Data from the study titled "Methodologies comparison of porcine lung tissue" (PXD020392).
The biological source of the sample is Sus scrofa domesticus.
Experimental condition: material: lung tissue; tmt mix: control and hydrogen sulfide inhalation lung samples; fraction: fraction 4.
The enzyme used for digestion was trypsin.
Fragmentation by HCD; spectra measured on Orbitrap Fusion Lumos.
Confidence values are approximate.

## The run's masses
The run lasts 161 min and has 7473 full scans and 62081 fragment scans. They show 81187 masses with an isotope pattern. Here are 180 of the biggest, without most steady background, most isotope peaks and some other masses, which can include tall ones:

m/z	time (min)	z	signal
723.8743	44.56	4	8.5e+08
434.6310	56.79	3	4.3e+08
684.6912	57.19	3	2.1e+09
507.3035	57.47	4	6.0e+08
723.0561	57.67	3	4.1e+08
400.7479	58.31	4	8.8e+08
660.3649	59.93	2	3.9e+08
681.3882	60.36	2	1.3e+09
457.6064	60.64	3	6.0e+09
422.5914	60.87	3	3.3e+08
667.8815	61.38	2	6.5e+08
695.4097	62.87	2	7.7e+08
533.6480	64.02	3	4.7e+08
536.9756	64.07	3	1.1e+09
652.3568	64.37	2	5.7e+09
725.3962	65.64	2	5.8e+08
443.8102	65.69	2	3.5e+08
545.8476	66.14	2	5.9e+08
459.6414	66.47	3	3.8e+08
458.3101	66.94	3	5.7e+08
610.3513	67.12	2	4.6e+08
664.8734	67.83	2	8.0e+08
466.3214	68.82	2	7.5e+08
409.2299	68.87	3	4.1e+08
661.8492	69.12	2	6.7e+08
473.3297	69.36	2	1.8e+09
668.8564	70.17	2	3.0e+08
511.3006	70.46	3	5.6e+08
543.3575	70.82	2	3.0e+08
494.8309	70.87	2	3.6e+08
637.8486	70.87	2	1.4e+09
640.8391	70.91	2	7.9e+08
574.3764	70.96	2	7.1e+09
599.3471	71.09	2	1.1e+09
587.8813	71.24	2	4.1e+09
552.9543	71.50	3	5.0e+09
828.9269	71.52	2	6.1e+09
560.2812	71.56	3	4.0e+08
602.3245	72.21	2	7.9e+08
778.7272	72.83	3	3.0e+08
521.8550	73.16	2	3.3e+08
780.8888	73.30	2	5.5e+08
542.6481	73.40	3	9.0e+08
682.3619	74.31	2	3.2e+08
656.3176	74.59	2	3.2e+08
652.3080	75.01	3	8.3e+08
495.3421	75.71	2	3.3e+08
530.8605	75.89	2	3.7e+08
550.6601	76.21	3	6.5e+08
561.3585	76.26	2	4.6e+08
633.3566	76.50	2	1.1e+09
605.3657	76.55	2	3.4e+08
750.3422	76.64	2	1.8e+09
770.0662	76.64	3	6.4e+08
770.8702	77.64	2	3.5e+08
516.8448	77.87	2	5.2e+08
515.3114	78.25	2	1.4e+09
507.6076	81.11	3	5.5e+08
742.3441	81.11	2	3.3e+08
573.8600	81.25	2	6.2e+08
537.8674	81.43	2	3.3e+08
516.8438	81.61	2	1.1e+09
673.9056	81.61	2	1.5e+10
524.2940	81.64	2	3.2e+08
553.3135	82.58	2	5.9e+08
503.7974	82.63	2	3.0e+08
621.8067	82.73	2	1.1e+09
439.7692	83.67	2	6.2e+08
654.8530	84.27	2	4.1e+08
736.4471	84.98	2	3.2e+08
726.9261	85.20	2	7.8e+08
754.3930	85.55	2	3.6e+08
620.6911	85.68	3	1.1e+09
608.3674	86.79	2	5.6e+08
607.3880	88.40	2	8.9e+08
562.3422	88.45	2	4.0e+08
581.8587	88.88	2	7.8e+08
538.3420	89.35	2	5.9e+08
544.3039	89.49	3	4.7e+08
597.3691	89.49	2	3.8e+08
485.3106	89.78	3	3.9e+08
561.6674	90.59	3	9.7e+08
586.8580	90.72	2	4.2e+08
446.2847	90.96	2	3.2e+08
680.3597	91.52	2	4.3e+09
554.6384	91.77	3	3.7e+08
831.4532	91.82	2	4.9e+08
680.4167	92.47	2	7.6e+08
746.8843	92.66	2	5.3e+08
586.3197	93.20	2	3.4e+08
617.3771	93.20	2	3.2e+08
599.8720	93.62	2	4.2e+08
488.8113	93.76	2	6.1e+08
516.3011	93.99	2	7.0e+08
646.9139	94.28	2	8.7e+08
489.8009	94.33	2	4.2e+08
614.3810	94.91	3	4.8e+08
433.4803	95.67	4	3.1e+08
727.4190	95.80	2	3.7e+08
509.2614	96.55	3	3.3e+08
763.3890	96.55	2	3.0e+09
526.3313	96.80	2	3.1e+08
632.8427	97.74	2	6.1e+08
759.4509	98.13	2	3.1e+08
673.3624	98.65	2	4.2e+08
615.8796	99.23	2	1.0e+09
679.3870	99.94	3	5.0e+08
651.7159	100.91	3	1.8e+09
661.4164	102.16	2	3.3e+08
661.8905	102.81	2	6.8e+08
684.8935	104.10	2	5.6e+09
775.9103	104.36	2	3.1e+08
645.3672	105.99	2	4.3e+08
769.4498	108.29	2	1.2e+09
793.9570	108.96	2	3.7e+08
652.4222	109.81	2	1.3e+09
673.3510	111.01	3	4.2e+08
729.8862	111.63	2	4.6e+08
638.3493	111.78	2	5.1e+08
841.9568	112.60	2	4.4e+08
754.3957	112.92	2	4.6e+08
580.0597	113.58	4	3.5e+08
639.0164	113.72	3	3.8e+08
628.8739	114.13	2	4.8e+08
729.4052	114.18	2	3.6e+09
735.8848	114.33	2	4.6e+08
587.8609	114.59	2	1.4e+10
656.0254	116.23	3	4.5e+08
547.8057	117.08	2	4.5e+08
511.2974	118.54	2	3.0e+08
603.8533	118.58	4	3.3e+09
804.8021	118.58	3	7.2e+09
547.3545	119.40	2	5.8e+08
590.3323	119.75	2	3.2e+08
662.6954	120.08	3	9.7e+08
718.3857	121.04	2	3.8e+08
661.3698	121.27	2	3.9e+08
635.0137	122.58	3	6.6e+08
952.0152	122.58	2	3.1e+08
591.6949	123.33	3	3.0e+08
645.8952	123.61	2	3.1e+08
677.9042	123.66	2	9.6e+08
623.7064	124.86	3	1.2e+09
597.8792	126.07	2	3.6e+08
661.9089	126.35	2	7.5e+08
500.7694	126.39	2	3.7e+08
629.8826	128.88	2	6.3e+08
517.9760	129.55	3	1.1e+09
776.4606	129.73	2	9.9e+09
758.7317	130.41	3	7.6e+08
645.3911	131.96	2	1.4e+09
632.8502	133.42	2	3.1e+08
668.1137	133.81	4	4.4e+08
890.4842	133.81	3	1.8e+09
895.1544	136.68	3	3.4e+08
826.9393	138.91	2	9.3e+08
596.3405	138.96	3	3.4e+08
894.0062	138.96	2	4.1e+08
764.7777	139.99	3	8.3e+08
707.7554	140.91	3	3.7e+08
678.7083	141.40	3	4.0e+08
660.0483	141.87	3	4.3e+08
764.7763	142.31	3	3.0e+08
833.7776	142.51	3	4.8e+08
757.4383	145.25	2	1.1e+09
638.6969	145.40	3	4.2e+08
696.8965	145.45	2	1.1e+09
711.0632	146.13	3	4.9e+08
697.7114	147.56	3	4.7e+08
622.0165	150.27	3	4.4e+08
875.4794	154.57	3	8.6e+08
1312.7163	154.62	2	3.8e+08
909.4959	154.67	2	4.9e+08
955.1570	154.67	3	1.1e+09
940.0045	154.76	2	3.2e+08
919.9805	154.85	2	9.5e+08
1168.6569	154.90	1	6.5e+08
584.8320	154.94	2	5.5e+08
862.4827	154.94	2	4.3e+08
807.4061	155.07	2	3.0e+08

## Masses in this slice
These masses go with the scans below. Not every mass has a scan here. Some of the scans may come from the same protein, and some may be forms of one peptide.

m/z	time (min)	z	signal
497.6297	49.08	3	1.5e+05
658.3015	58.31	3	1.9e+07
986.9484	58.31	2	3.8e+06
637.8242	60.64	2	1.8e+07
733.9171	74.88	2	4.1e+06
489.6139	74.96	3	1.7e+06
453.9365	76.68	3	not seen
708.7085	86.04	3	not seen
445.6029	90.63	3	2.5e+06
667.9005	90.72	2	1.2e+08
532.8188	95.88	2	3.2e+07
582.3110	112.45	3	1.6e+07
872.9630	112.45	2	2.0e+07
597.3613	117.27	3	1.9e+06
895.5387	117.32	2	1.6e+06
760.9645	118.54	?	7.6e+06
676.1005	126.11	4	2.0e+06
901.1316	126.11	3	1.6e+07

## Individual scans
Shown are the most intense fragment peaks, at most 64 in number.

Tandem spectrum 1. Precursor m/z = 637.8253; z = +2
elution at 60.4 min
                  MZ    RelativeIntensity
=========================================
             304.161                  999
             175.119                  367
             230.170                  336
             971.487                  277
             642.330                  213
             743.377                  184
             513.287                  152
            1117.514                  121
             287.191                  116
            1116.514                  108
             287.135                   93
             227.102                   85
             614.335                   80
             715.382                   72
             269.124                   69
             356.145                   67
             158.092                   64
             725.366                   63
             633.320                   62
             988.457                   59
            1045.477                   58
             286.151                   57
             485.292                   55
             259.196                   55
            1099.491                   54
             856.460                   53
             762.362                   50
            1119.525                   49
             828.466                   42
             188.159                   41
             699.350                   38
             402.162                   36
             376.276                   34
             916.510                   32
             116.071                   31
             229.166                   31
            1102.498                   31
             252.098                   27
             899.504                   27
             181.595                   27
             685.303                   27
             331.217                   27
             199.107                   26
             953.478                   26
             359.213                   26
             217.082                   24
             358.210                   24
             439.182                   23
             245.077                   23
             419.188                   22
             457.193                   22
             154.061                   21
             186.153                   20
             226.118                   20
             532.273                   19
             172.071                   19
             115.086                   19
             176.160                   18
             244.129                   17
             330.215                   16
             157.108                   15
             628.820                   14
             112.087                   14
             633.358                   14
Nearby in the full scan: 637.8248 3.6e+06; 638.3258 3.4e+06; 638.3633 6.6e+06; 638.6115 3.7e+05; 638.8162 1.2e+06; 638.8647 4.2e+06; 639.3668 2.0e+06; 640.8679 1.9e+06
Assignment: (tmt)-GPEETLDER
P(correct): 99%
Protein: Alpha-adducin (ADD1, A0A4X1SWJ4)
Fragment annotation: 304.161 [y2], 175.119 [y1], 230.170 [whole tag], 971.487 [b7], 642.330 [b4], 743.377 [b5], 513.287 [b3], 287.191 [b1], 287.135 [y2-NH3], 227.102 [int(PE)], 614.335 [a4], 715.382 [a5], 356.145 [int(PEE)], 158.092 [y1-NH3], 725.366 [b5-H2O], 633.320 [y5], 988.457 [y8], 286.151 [y2-H2O], 485.292 [a3], 259.196 [a1], 856.460 [b6], 762.362 [y6], 828.466 [a6], 402.162 [y3-NH3], 685.303 [int(PEETLD)], 199.107 [int(PE-CO)], 953.478 [b7-H2O], 217.082 [int(DE-CO)], 245.077 [int(DE)], 419.188 [y3], 457.193 [int(PEET)], 532.273 [y4], 157.108 [y1-H2O], 628.820 [precursor-H2O 2+], 112.087 [imm R-NH3]

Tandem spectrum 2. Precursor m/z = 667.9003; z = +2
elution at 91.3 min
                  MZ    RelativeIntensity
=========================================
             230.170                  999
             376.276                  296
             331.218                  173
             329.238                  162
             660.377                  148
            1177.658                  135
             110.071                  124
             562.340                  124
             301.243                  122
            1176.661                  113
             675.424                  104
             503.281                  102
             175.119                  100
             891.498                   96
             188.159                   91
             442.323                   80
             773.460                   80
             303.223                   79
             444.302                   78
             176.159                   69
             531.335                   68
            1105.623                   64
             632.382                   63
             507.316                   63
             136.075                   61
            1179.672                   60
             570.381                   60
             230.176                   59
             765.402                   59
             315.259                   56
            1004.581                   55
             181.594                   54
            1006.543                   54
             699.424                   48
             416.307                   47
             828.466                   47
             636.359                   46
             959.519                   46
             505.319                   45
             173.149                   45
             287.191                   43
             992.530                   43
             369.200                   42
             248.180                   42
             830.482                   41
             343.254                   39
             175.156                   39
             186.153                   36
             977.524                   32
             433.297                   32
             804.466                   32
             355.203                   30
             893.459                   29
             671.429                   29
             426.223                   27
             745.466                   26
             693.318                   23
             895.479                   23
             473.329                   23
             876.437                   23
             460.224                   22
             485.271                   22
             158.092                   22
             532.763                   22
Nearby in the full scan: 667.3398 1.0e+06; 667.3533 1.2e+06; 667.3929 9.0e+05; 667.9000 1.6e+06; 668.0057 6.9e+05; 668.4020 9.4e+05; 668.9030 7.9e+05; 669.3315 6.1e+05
Assignment: (tmt)-TISELGEK(tmt)
P(correct): 99%
Protein: Dihydrolipoyllysine-residue succinyltransferase component of 2-oxoglutarate dehydrogenase complex, mitochondrial (DLST, Q9N0F1)
Fragment annotation: 230.170 [whole tag], 376.276 [y1], 331.218 [b1], 660.377 [b4], 562.340 [y3], 675.424 [y4], 891.498 [y6], 773.460 [b5], 303.223 [a1], 444.302 [b2], 531.335 [b3], 632.382 [a4], 1004.581 [y7], 416.307 [a2], 959.519 [b7], 505.319 [y2], 830.482 [b6], 804.466 [y5], 745.466 [a5]
Apparently also in the isolation window: (tmt)-VLQEEMK(tmt) (2+, m/z 667.89): 442.323 [b2], 507.316 [y2], 570.381 [b3], 636.359 [y3], 699.424 [b4], 765.402 [y4], 828.466 [b5], 893.459 [y5], 1006.543 [y6]

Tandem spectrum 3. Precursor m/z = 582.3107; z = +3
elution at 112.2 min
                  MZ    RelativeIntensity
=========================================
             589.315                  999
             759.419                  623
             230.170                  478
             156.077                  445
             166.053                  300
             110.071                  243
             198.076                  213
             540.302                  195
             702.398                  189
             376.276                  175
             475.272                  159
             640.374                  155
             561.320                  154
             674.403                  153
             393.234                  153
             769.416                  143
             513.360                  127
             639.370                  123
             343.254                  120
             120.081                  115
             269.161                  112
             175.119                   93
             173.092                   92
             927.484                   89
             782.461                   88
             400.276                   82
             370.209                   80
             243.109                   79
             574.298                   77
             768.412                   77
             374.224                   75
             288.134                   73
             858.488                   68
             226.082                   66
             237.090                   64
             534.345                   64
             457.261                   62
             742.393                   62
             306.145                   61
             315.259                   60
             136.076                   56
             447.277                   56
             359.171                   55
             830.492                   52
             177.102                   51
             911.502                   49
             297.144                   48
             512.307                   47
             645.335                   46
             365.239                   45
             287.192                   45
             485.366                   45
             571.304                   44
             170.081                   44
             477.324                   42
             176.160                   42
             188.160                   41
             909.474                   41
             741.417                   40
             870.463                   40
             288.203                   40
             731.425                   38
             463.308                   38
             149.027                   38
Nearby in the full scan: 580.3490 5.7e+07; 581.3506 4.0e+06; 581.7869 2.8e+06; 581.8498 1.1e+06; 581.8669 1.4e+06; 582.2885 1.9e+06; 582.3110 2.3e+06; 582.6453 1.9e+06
Assignment: (tmt)-GSTNLGVNQAGFTLH
P(correct): 99%
Protein: Alpha-adducin (ADD1, A0A4X1SWJ4)
Fragment annotation: 589.315 [b4], 759.419 [b6], 230.170 [whole tag], 156.077 [y1], 110.071 [imm H], 702.398 [b5], 475.272 [b3], 561.320 [a4], 674.403 [a5], 120.081 [imm F], 269.161 [y2], 370.209 [y3], 243.109 [int(NQ)], 574.298 [y5], 374.224 [b2], 288.134 [int(GFT-H2O)], 858.488 [b7], 457.261 [b3-H2O], 742.393 [b6-NH3], 306.145 [int(GFT)], 447.277 [a3], 830.492 [a7], 645.335 [y6], 287.192 [b1], 571.304 [b4-H2O], 731.425 [a6]

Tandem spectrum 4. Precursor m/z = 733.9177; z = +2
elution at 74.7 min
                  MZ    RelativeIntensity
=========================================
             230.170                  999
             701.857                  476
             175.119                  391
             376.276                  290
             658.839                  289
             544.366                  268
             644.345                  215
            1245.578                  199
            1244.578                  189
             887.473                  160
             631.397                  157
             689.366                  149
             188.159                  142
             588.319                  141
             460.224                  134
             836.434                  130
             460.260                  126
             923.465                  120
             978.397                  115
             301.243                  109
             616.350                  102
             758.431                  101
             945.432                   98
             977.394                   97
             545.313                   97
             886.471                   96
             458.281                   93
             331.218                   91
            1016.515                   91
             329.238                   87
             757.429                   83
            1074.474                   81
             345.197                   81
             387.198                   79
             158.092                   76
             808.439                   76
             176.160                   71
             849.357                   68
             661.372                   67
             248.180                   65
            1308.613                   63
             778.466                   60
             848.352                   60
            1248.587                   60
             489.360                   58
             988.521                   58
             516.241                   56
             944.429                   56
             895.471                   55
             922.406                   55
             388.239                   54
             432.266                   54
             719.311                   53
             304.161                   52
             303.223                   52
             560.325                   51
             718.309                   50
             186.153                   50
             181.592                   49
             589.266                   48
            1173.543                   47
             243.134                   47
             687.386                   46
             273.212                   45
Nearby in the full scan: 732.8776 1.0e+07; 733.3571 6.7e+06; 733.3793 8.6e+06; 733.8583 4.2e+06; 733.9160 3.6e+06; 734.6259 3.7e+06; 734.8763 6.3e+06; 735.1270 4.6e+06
Assignment: (tmt)-TEQTFSPAK(tmt)
P(correct): 99%
Protein: Alpha-adducin (ADD1, A0A4X1SWJ4)
Fragment annotation: 230.170 [whole tag], 376.276 [y1], 544.366 [y3], 631.397 [y4], 689.366 [b4], 588.319 [b3], 836.434 [b5], 460.260 [b2], 923.465 [b6], 331.218 [b1], 808.439 [a5], 661.372 [a4], 778.466 [y5], 895.471 [a6], 432.266 [a2], 303.223 [a1], 560.325 [a3]

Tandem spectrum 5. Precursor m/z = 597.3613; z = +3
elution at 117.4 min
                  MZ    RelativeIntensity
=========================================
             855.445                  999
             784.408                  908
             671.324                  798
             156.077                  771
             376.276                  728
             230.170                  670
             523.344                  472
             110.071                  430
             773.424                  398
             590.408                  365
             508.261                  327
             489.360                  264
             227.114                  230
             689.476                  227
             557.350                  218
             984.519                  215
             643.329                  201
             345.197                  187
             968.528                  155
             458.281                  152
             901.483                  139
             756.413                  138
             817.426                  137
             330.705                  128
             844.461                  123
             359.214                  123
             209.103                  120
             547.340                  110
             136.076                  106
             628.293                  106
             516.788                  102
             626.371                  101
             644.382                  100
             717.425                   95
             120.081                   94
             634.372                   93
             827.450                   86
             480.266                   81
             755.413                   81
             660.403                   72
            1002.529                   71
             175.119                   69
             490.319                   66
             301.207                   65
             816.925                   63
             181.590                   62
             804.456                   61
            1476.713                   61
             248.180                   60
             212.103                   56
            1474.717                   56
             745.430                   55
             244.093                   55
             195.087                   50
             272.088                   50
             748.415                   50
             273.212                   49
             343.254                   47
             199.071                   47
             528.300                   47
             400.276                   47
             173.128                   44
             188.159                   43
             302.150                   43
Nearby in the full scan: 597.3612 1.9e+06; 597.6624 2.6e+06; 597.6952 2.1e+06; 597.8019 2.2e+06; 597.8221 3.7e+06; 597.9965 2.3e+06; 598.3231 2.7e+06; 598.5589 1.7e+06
Assignment: (tmt)-EVVSEAGTVVTIK(tmt)
P(correct): 99%
Protein: Kelch domain-containing protein 4 (A0A8D1WLF2)
Fragment annotation: 376.276 [y1], 230.170 [whole tag], 773.424 [b5], 590.408 [y3], 489.360 [y2], 689.476 [y4], 557.350 [b3], 984.519 [b8-H2O], 458.281 [b2], 901.483 [b7], 844.461 [b6], 359.214 [b1], 626.371 [b4-H2O], 644.382 [b4], 755.413 [b5-H2O], 1002.529 [b8], 745.430 [a5]

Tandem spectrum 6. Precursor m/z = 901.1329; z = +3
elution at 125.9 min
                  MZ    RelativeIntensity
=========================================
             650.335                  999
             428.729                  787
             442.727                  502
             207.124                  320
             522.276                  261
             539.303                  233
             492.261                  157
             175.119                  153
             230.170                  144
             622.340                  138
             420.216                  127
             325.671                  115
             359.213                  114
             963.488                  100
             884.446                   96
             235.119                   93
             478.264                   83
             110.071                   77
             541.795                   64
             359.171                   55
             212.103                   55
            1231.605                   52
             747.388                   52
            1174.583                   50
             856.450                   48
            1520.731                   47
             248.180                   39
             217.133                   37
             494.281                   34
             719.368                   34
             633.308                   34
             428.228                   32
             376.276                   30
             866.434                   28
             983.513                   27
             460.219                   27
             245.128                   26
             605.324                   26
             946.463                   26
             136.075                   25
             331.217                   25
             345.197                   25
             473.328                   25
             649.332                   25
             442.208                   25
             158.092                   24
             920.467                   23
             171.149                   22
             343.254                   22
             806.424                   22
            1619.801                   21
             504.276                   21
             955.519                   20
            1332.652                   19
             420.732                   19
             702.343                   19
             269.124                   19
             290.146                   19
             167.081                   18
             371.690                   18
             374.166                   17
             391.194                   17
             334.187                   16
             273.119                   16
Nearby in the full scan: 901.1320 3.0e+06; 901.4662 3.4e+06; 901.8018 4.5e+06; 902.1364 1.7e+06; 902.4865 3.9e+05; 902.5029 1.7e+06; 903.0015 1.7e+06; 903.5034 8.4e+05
Assignment: (tmt)-EYQPHVVVSTTGPNPFNTLTDR
P(correct): 99%
Protein: Alpha-adducin (ADD1, A0A4X1SWJ4)
Fragment annotation: 650.335 [b3], 442.727 [b5 2+], 207.124 [int(PH-CO)], 522.276 [b2], 492.261 [b6 2+], 175.119 [y1], 230.170 [whole tag], 622.340 [a3], 359.213 [b1], 963.488 [y8], 884.446 [b5], 235.119 [int(PH)], 110.071 [imm H], 541.795 [b7 2+], 359.171 [int(NPF)], 212.103 [int(PN)], 1231.605 [y11], 747.388 [b4], 1174.583 [y10], 856.450 [a5], 1520.731 [y14], 217.133 [int(PF-CO)], 494.281 [a2], 719.368 [y6], 633.308 [b3-NH3], 866.434 [y7], 983.513 [b6], 460.219 [int(PFNT)], 245.128 [int(PF)], 605.324 [y5], 946.463 [y8-NH3], 136.075 [imm Y], 331.217 [a1], 158.092 [y1-NH3], 1619.801 [y15], 504.276 [y4], 955.519 [a6], 1332.652 [y12], 702.343 [y6-NH3], 269.124 [int(GPN)], 290.146 [y2], 374.166 [y3-NH3], 391.194 [y3], 334.187 [int(PHV)], 273.119 [y2-NH3]

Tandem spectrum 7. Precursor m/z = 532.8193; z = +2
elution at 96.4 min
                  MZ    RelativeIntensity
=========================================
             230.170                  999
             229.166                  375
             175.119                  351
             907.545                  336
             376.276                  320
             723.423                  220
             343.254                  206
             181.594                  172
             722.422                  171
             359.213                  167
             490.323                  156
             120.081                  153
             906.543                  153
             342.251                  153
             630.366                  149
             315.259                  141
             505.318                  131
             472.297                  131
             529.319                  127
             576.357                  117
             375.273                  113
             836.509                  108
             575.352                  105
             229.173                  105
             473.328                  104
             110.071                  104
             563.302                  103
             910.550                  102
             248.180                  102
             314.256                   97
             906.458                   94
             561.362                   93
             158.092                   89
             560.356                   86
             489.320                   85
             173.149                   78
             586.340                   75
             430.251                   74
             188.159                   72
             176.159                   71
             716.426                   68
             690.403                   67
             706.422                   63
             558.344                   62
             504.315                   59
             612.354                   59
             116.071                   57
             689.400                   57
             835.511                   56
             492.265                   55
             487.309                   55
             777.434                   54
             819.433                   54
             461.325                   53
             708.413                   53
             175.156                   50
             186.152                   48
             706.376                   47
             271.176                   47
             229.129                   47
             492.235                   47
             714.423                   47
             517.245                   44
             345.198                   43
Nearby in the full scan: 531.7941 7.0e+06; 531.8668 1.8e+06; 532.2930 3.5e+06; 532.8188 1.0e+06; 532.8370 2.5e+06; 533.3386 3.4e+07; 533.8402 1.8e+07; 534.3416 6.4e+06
Assignment: (tmt)-EAVTFLR
P(correct): 80%
Protein: Dihydrolipoyllysine-residue succinyltransferase component of 2-oxoglutarate dehydrogenase complex, mitochondrial (DLST, Q9N0F1), if the peptide is right
Fragment annotation: 230.170 [whole tag], 175.119 [y1], 359.213 [b1], 120.081 [imm F], 630.366 [b4], 529.319 [b3], 158.092 [y1-NH3], 430.251 [b2], 706.422 [y6], 612.354 [b4-H2O], 689.400 [y6-NH3], 777.434 [b5], 271.176 [y2-NH3]

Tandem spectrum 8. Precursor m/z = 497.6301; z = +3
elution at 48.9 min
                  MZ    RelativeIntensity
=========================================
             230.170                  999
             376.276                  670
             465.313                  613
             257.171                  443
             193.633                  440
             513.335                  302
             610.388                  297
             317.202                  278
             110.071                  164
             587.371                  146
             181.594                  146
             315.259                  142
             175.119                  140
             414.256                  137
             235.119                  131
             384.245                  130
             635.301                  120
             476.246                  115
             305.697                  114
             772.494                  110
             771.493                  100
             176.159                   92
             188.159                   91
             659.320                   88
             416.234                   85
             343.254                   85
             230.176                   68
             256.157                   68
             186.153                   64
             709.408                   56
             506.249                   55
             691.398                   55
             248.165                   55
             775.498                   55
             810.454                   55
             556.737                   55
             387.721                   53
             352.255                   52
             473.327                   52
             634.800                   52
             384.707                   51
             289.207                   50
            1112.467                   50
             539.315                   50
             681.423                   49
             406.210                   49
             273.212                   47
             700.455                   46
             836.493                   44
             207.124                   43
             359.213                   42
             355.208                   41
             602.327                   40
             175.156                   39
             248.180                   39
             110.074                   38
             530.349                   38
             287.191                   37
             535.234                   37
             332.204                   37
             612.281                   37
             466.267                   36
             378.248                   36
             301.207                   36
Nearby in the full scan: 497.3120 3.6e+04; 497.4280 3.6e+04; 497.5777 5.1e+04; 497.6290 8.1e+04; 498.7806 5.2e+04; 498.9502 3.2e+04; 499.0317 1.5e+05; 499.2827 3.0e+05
Assignment: (tmt)-SPPPTTAPHK(tmt)
P(correct): 99%
Protein: Alpha-adducin (ADD1, A0A4X1SWJ4)
Fragment annotation: 230.170 [whole tag], 376.276 [y1], 257.171 [y2 2+], 513.335 [y2], 610.388 [y3], 317.202 [b1], 110.071 [imm H], 414.256 [b2], 305.697 [y3 2+], 709.408 [b5], 691.398 [b5-H2O], 810.454 [b6], 289.207 [a1], 539.315 [y8 2+], 681.423 [y4]

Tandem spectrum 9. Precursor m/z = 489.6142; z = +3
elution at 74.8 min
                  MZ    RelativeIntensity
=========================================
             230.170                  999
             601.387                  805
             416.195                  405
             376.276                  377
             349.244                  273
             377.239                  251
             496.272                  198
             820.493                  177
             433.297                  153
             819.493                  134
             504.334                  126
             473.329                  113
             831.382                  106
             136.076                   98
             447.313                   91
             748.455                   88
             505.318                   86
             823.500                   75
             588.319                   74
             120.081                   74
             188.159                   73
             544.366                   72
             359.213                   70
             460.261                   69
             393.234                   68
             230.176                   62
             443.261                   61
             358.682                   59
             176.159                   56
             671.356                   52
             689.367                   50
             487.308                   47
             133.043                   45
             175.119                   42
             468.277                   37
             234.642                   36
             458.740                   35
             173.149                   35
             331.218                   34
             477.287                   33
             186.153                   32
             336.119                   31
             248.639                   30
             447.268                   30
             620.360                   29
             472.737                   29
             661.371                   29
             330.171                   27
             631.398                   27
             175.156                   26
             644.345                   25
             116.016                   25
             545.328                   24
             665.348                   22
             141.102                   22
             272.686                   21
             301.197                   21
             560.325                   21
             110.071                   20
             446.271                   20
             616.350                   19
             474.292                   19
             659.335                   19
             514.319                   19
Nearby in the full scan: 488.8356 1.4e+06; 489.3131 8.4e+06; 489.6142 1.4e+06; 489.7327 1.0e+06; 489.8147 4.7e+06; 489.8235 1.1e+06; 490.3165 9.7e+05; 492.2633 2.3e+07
Same neutral mass as scan 4, in a different charge state and at about the same time. The peaks in common include scan 4's b1, b2, b3, b4, y1, y3 and y4.
Assignment: (tmt)-TEQTFSPAK(tmt)
P(correct): 99%
Protein: Alpha-adducin (ADD1, A0A4X1SWJ4)
Fragment annotation: 230.170 [whole tag], 376.276 [y1], 447.313 [y2], 588.319 [b3], 120.081 [imm F], 544.366 [y3], 460.261 [b2], 671.356 [b4-H2O], 689.367 [b4], 331.218 [b1], 661.371 [a4], 631.398 [y4], 272.686 [y3 2+], 560.325 [a3]

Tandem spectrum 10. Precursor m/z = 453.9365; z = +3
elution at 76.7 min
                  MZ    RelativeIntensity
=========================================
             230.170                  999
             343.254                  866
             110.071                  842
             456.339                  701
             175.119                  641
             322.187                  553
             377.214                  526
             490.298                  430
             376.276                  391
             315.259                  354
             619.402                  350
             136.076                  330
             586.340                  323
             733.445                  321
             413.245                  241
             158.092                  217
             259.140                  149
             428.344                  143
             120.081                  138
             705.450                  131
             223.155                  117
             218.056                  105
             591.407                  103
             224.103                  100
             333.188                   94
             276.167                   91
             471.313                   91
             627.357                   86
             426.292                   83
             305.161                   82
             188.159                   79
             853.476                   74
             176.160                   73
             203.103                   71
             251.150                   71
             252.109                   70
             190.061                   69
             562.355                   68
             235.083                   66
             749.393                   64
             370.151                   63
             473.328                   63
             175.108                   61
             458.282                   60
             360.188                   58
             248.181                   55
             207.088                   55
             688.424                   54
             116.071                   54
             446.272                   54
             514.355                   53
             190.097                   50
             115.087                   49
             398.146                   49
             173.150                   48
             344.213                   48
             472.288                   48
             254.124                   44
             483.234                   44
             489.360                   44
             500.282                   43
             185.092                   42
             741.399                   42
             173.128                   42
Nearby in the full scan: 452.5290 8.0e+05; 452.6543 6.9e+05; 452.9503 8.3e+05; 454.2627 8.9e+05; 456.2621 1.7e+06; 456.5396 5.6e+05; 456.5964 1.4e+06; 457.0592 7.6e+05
Assignment: (tmt)-LIYNHITTR
P(correct): 99%
Protein: Alpha-adducin (ADD1, A0A4X1SWJ4)
Fragment annotation: 230.170 [whole tag], 343.254 [b1], 110.071 [imm H], 456.339 [b2], 175.119 [y1], 377.214 [y3], 490.298 [y4], 315.259 [a1], 619.402 [b3], 136.076 [imm Y], 733.445 [b4], 158.092 [y1-NH3], 259.140 [y2-NH3], 428.344 [a2], 705.450 [a4], 223.155 [int(HI-CO)], 591.407 [a3], 276.167 [y2], 627.357 [y5], 853.476 [b5-NH3], 203.103 [int(TT)], 251.150 [int(HI)], 252.109 [int(NH)], 175.108 [int(TT-CO)], 360.188 [y3-NH3], 472.288 [y4-H2O], 185.092 [int(TT-H2O)], 741.399 [y6]

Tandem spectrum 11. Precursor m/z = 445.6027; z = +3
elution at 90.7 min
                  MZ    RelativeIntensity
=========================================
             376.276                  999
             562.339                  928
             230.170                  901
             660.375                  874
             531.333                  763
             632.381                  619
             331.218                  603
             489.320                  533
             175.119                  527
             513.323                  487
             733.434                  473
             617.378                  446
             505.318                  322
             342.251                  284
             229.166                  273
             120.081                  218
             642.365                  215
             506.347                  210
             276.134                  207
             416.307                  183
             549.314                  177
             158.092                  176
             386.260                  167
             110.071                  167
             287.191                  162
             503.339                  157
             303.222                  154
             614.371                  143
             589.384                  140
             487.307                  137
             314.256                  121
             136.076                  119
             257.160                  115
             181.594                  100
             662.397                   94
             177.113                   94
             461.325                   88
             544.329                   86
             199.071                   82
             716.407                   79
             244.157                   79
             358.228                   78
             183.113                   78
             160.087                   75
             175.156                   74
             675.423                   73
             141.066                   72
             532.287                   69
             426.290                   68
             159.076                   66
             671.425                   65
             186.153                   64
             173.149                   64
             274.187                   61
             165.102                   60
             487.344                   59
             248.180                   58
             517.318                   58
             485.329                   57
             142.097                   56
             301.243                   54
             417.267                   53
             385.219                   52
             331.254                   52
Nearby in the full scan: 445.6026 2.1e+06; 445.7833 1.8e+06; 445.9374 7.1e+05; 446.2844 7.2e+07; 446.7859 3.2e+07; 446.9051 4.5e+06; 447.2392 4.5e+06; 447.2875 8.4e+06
Same neutral mass as scan 2, in a different charge state. Recurring here: scan 2's b1, b3, b4, y1, y2, y3 and y4.
Assignment: (tmt)-TISELGEK(tmt)
P(correct): 99%
Protein: Dihydrolipoyllysine-residue succinyltransferase component of 2-oxoglutarate dehydrogenase complex, mitochondrial (DLST, Q9N0F1)
Fragment annotation: 376.276 [y1], 562.339 [y3], 230.170 [whole tag], 660.375 [b4], 531.333 [b3], 632.381 [a4], 331.218 [b1], 513.323 [b3-H2O], 505.318 [y2], 642.365 [b4-H2O], 416.307 [a2], 503.339 [a3], 303.222 [a1], 487.307 [y2-H2O], 544.329 [y3-H2O], 244.157 [y2-H2O 2+], 675.423 [y4], 426.290 [b2-H2O]

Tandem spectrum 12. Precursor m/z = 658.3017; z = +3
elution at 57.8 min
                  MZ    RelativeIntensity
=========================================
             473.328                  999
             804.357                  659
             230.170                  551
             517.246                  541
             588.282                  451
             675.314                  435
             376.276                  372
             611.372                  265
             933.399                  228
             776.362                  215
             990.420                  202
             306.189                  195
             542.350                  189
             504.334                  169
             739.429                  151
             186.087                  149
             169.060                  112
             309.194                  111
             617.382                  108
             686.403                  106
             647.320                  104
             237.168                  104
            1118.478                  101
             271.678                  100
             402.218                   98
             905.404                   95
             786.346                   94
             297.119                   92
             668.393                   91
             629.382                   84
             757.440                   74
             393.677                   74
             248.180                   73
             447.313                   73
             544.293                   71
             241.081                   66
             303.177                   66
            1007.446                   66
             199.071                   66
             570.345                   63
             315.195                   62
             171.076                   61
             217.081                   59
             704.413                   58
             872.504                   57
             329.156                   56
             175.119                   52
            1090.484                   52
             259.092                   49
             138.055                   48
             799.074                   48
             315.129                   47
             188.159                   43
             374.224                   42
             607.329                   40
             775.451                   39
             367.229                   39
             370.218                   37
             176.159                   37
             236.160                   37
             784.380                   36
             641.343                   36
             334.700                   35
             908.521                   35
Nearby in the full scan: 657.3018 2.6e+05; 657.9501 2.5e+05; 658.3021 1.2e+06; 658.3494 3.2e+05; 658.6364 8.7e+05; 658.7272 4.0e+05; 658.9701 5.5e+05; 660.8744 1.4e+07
Assignment: (tmt)-GDDASEEGQAGSS(ph)PK(tmt)
P(correct): 98%
Protein: Alpha-adducin (ADD1, A0A4X1SWJ4)
Fragment annotation: 473.328 [y2], 804.357 [b6], 230.170 [whole tag], 517.246 [b3], 588.282 [b4], 675.314 [b5], 376.276 [y1], 933.399 [b7], 776.362 [a6], 990.420 [b8], 542.350 [y3-H3PO4], 186.087 [int(GQ)], 686.403 [y5-H3PO4], 647.320 [a5], 237.168 [y2 2+], 1118.478 [b9], 271.678 [y3-H3PO4 2+], 402.218 [b2], 905.404 [a7], 786.346 [y13 2+], 297.119 [int(EGQ-H2O)], 629.382 [y4-H3PO4], 757.440 [y6-H3PO4], 241.081 [int(EE-H2O)], 199.071 [int(SE-H2O)], 315.195 [y4-H3PO4 2+], 217.081 [int(SE)], 1090.484 [a9], 259.092 [int(EE)], 315.129 [int(EGQ)], 374.224 [a2], 784.380 [y5]

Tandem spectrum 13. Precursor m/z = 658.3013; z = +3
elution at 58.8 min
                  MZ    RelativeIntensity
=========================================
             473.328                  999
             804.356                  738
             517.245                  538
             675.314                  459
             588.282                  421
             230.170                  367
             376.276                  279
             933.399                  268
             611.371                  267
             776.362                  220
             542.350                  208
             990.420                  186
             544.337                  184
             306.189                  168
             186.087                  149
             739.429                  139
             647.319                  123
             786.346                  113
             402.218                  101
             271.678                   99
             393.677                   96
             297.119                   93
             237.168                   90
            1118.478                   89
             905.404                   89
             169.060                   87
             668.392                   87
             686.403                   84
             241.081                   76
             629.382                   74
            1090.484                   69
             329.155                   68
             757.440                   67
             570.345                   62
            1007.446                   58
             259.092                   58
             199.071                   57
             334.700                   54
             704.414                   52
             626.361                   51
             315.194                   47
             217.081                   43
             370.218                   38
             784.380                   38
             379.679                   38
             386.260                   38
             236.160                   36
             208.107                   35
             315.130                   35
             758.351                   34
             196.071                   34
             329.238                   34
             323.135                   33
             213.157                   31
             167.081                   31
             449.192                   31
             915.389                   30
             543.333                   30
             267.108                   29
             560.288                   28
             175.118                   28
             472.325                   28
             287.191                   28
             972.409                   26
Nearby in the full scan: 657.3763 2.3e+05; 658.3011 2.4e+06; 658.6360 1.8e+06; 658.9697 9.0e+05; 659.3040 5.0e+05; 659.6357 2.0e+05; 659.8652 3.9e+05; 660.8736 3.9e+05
Same precursor as scan 12. Recurring here: scan 12's b7, b8, b9, y1, y2, y2 2+, y5 and y13 2+.
Assignment: (tmt)-GDDASEEGQAGSS(ph)PK(tmt)
P(correct): 98%
Protein: Alpha-adducin (ADD1, A0A4X1SWJ4)
Fragment annotation: 473.328 [y2], 804.356 [b6], 517.245 [b3], 675.314 [b5], 588.282 [b4], 230.170 [whole tag], 376.276 [y1], 933.399 [b7], 776.362 [a6], 542.350 [y3-H3PO4], 990.420 [b8], 186.087 [int(GQ)], 647.319 [a5], 786.346 [y13 2+], 402.218 [b2], 271.678 [y3-H3PO4 2+], 297.119 [int(EGQ-H2O)], 237.168 [y2 2+], 1118.478 [b9], 905.404 [a7], 686.403 [y5-H3PO4], 241.081 [int(EE-H2O)], 629.382 [y4-H3PO4], 1090.484 [a9], 757.440 [y6-H3PO4], 259.092 [int(EE)], 199.071 [int(SE-H2O)], 315.194 [y4-H3PO4 2+], 217.081 [int(SE)], 784.380 [y5], 315.130 [int(EGQ)], 915.389 [b7-H2O], 560.288 [a4], 287.191 [b1], 972.409 [b8-H2O]

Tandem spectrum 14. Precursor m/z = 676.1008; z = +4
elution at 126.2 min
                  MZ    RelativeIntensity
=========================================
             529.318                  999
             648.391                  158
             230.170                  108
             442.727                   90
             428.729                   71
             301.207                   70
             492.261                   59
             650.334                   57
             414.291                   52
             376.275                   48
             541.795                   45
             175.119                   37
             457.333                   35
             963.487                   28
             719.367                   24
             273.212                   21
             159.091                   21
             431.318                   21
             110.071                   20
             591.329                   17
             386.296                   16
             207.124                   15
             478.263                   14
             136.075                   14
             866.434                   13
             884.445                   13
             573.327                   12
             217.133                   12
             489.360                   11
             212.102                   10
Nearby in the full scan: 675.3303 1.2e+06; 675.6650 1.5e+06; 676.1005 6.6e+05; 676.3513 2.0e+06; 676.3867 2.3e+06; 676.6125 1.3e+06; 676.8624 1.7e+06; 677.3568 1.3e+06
Same neutral mass as scan 6, in a different charge state and at about the same time. Shared peaks include that scan's b5, b5 2+, b6 2+, b7 2+, y1, y6, y7 and y8.
Assignment: (tmt)-EYQPHVVVSTTGPNPFNTLTDR
P(correct): 90%
Protein: Alpha-adducin (ADD1, A0A4X1SWJ4)
Fragment annotation: 230.170 [whole tag], 442.727 [b5 2+], 492.261 [b6 2+], 650.334 [b3], 541.795 [b7 2+], 175.119 [y1], 963.487 [y8], 719.367 [y6], 110.071 [imm H], 591.329 [b8 2+], 136.075 [imm Y], 866.434 [y7], 884.445 [b5]

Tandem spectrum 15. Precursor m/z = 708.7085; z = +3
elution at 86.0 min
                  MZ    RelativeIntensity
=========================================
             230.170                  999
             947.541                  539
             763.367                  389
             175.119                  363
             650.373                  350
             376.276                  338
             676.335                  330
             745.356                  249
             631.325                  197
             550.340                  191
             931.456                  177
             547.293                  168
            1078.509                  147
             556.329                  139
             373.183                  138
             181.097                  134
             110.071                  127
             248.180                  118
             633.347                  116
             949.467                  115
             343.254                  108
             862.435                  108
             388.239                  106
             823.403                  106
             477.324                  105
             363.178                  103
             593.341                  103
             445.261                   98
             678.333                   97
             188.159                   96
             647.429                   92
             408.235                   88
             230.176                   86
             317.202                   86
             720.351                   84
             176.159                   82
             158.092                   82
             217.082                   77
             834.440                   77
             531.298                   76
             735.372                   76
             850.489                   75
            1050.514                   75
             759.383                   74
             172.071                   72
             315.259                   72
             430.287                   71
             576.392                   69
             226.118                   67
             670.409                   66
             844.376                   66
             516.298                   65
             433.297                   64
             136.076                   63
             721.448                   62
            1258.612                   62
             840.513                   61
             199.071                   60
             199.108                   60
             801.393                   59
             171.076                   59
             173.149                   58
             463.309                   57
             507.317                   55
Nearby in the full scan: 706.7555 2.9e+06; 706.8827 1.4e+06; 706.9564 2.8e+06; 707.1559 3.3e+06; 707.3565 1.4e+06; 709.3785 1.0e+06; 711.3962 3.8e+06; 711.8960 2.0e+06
Assignment: (tmt)-STEESVSEVPTVPQHIR
P(correct): 99%
Protein: Adenomatous polyposis coli protein (APC, A0A8D1FX10)
Fragment annotation: 230.170 [whole tag], 947.541 [y8], 763.367 [b5], 175.119 [y1], 650.373 [y5], 676.335 [b4], 745.356 [b5-H2O], 931.456 [b7-H2O], 547.293 [b3], 1078.509 [b8], 181.097 [int(PT-H2O)], 110.071 [imm H], 633.347 [y5-NH3], 949.467 [b7], 862.435 [b6], 363.178 [int(PQH)], 408.235 [y3-NH3], 317.202 [b1], 158.092 [y1-NH3], 217.082 [int(ES)], 834.440 [a6], 735.372 [a5], 850.489 [y7], 1050.514 [a8], 226.118 [int(PQ)], 199.071 [int(ES-H2O)], 199.108 [int(PT)]

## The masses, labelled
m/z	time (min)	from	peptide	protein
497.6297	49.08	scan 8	(tmt)-SPPPTTAPHK(tmt)	ADD1
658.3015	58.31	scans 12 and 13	(tmt)-GDDASEEGQAGSS(ph)PK(tmt)	ADD1
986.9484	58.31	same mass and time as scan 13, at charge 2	(tmt)-GDDASEEGQAGSS(ph)PK(tmt)	ADD1
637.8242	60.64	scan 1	(tmt)-GPEETLDER	ADD1
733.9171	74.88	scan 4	(tmt)-TEQTFSPAK(tmt)	ADD1
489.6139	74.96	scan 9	(tmt)-TEQTFSPAK(tmt)	ADD1
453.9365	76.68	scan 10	(tmt)-LIYNHITTR	ADD1
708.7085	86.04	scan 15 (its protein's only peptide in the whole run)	(tmt)-STEESVSEVPTVPQHIR	APC (rests on one peptide)
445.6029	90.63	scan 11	(tmt)-TISELGEK(tmt)	DLST
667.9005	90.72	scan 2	(tmt)-TISELGEK(tmt)	DLST
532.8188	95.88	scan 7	(tmt)-EAVTFLR (uncertain)	DLST, if the peptide is right
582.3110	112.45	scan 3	(tmt)-GSTNLGVNQAGFTLH	ADD1
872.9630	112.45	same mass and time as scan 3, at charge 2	(tmt)-GSTNLGVNQAGFTLH	ADD1
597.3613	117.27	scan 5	(tmt)-EVVSEAGTVVTIK(tmt)	Kelch domain-containing protein 4 (A0A8D1WLF2)
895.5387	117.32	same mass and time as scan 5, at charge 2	(tmt)-EVVSEAGTVVTIK(tmt)	Kelch domain-containing protein 4 (A0A8D1WLF2)
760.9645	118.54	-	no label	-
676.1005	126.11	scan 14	(tmt)-EYQPHVVVSTTGPNPFNTLTDR	ADD1
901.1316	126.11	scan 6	(tmt)-EYQPHVVVSTTGPNPFNTLTDR	ADD1

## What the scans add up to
- Scans 1, 3, 4, 6, 8, 9, 10, 12, 13 and 14: 7 peptides of Alpha-adducin (ADD1, A0A4X1SWJ4). These scans cover residues 12-21, 164-172, 210-224, 453-467, 552-560, 580-601 and 616-624 of its 775 residues.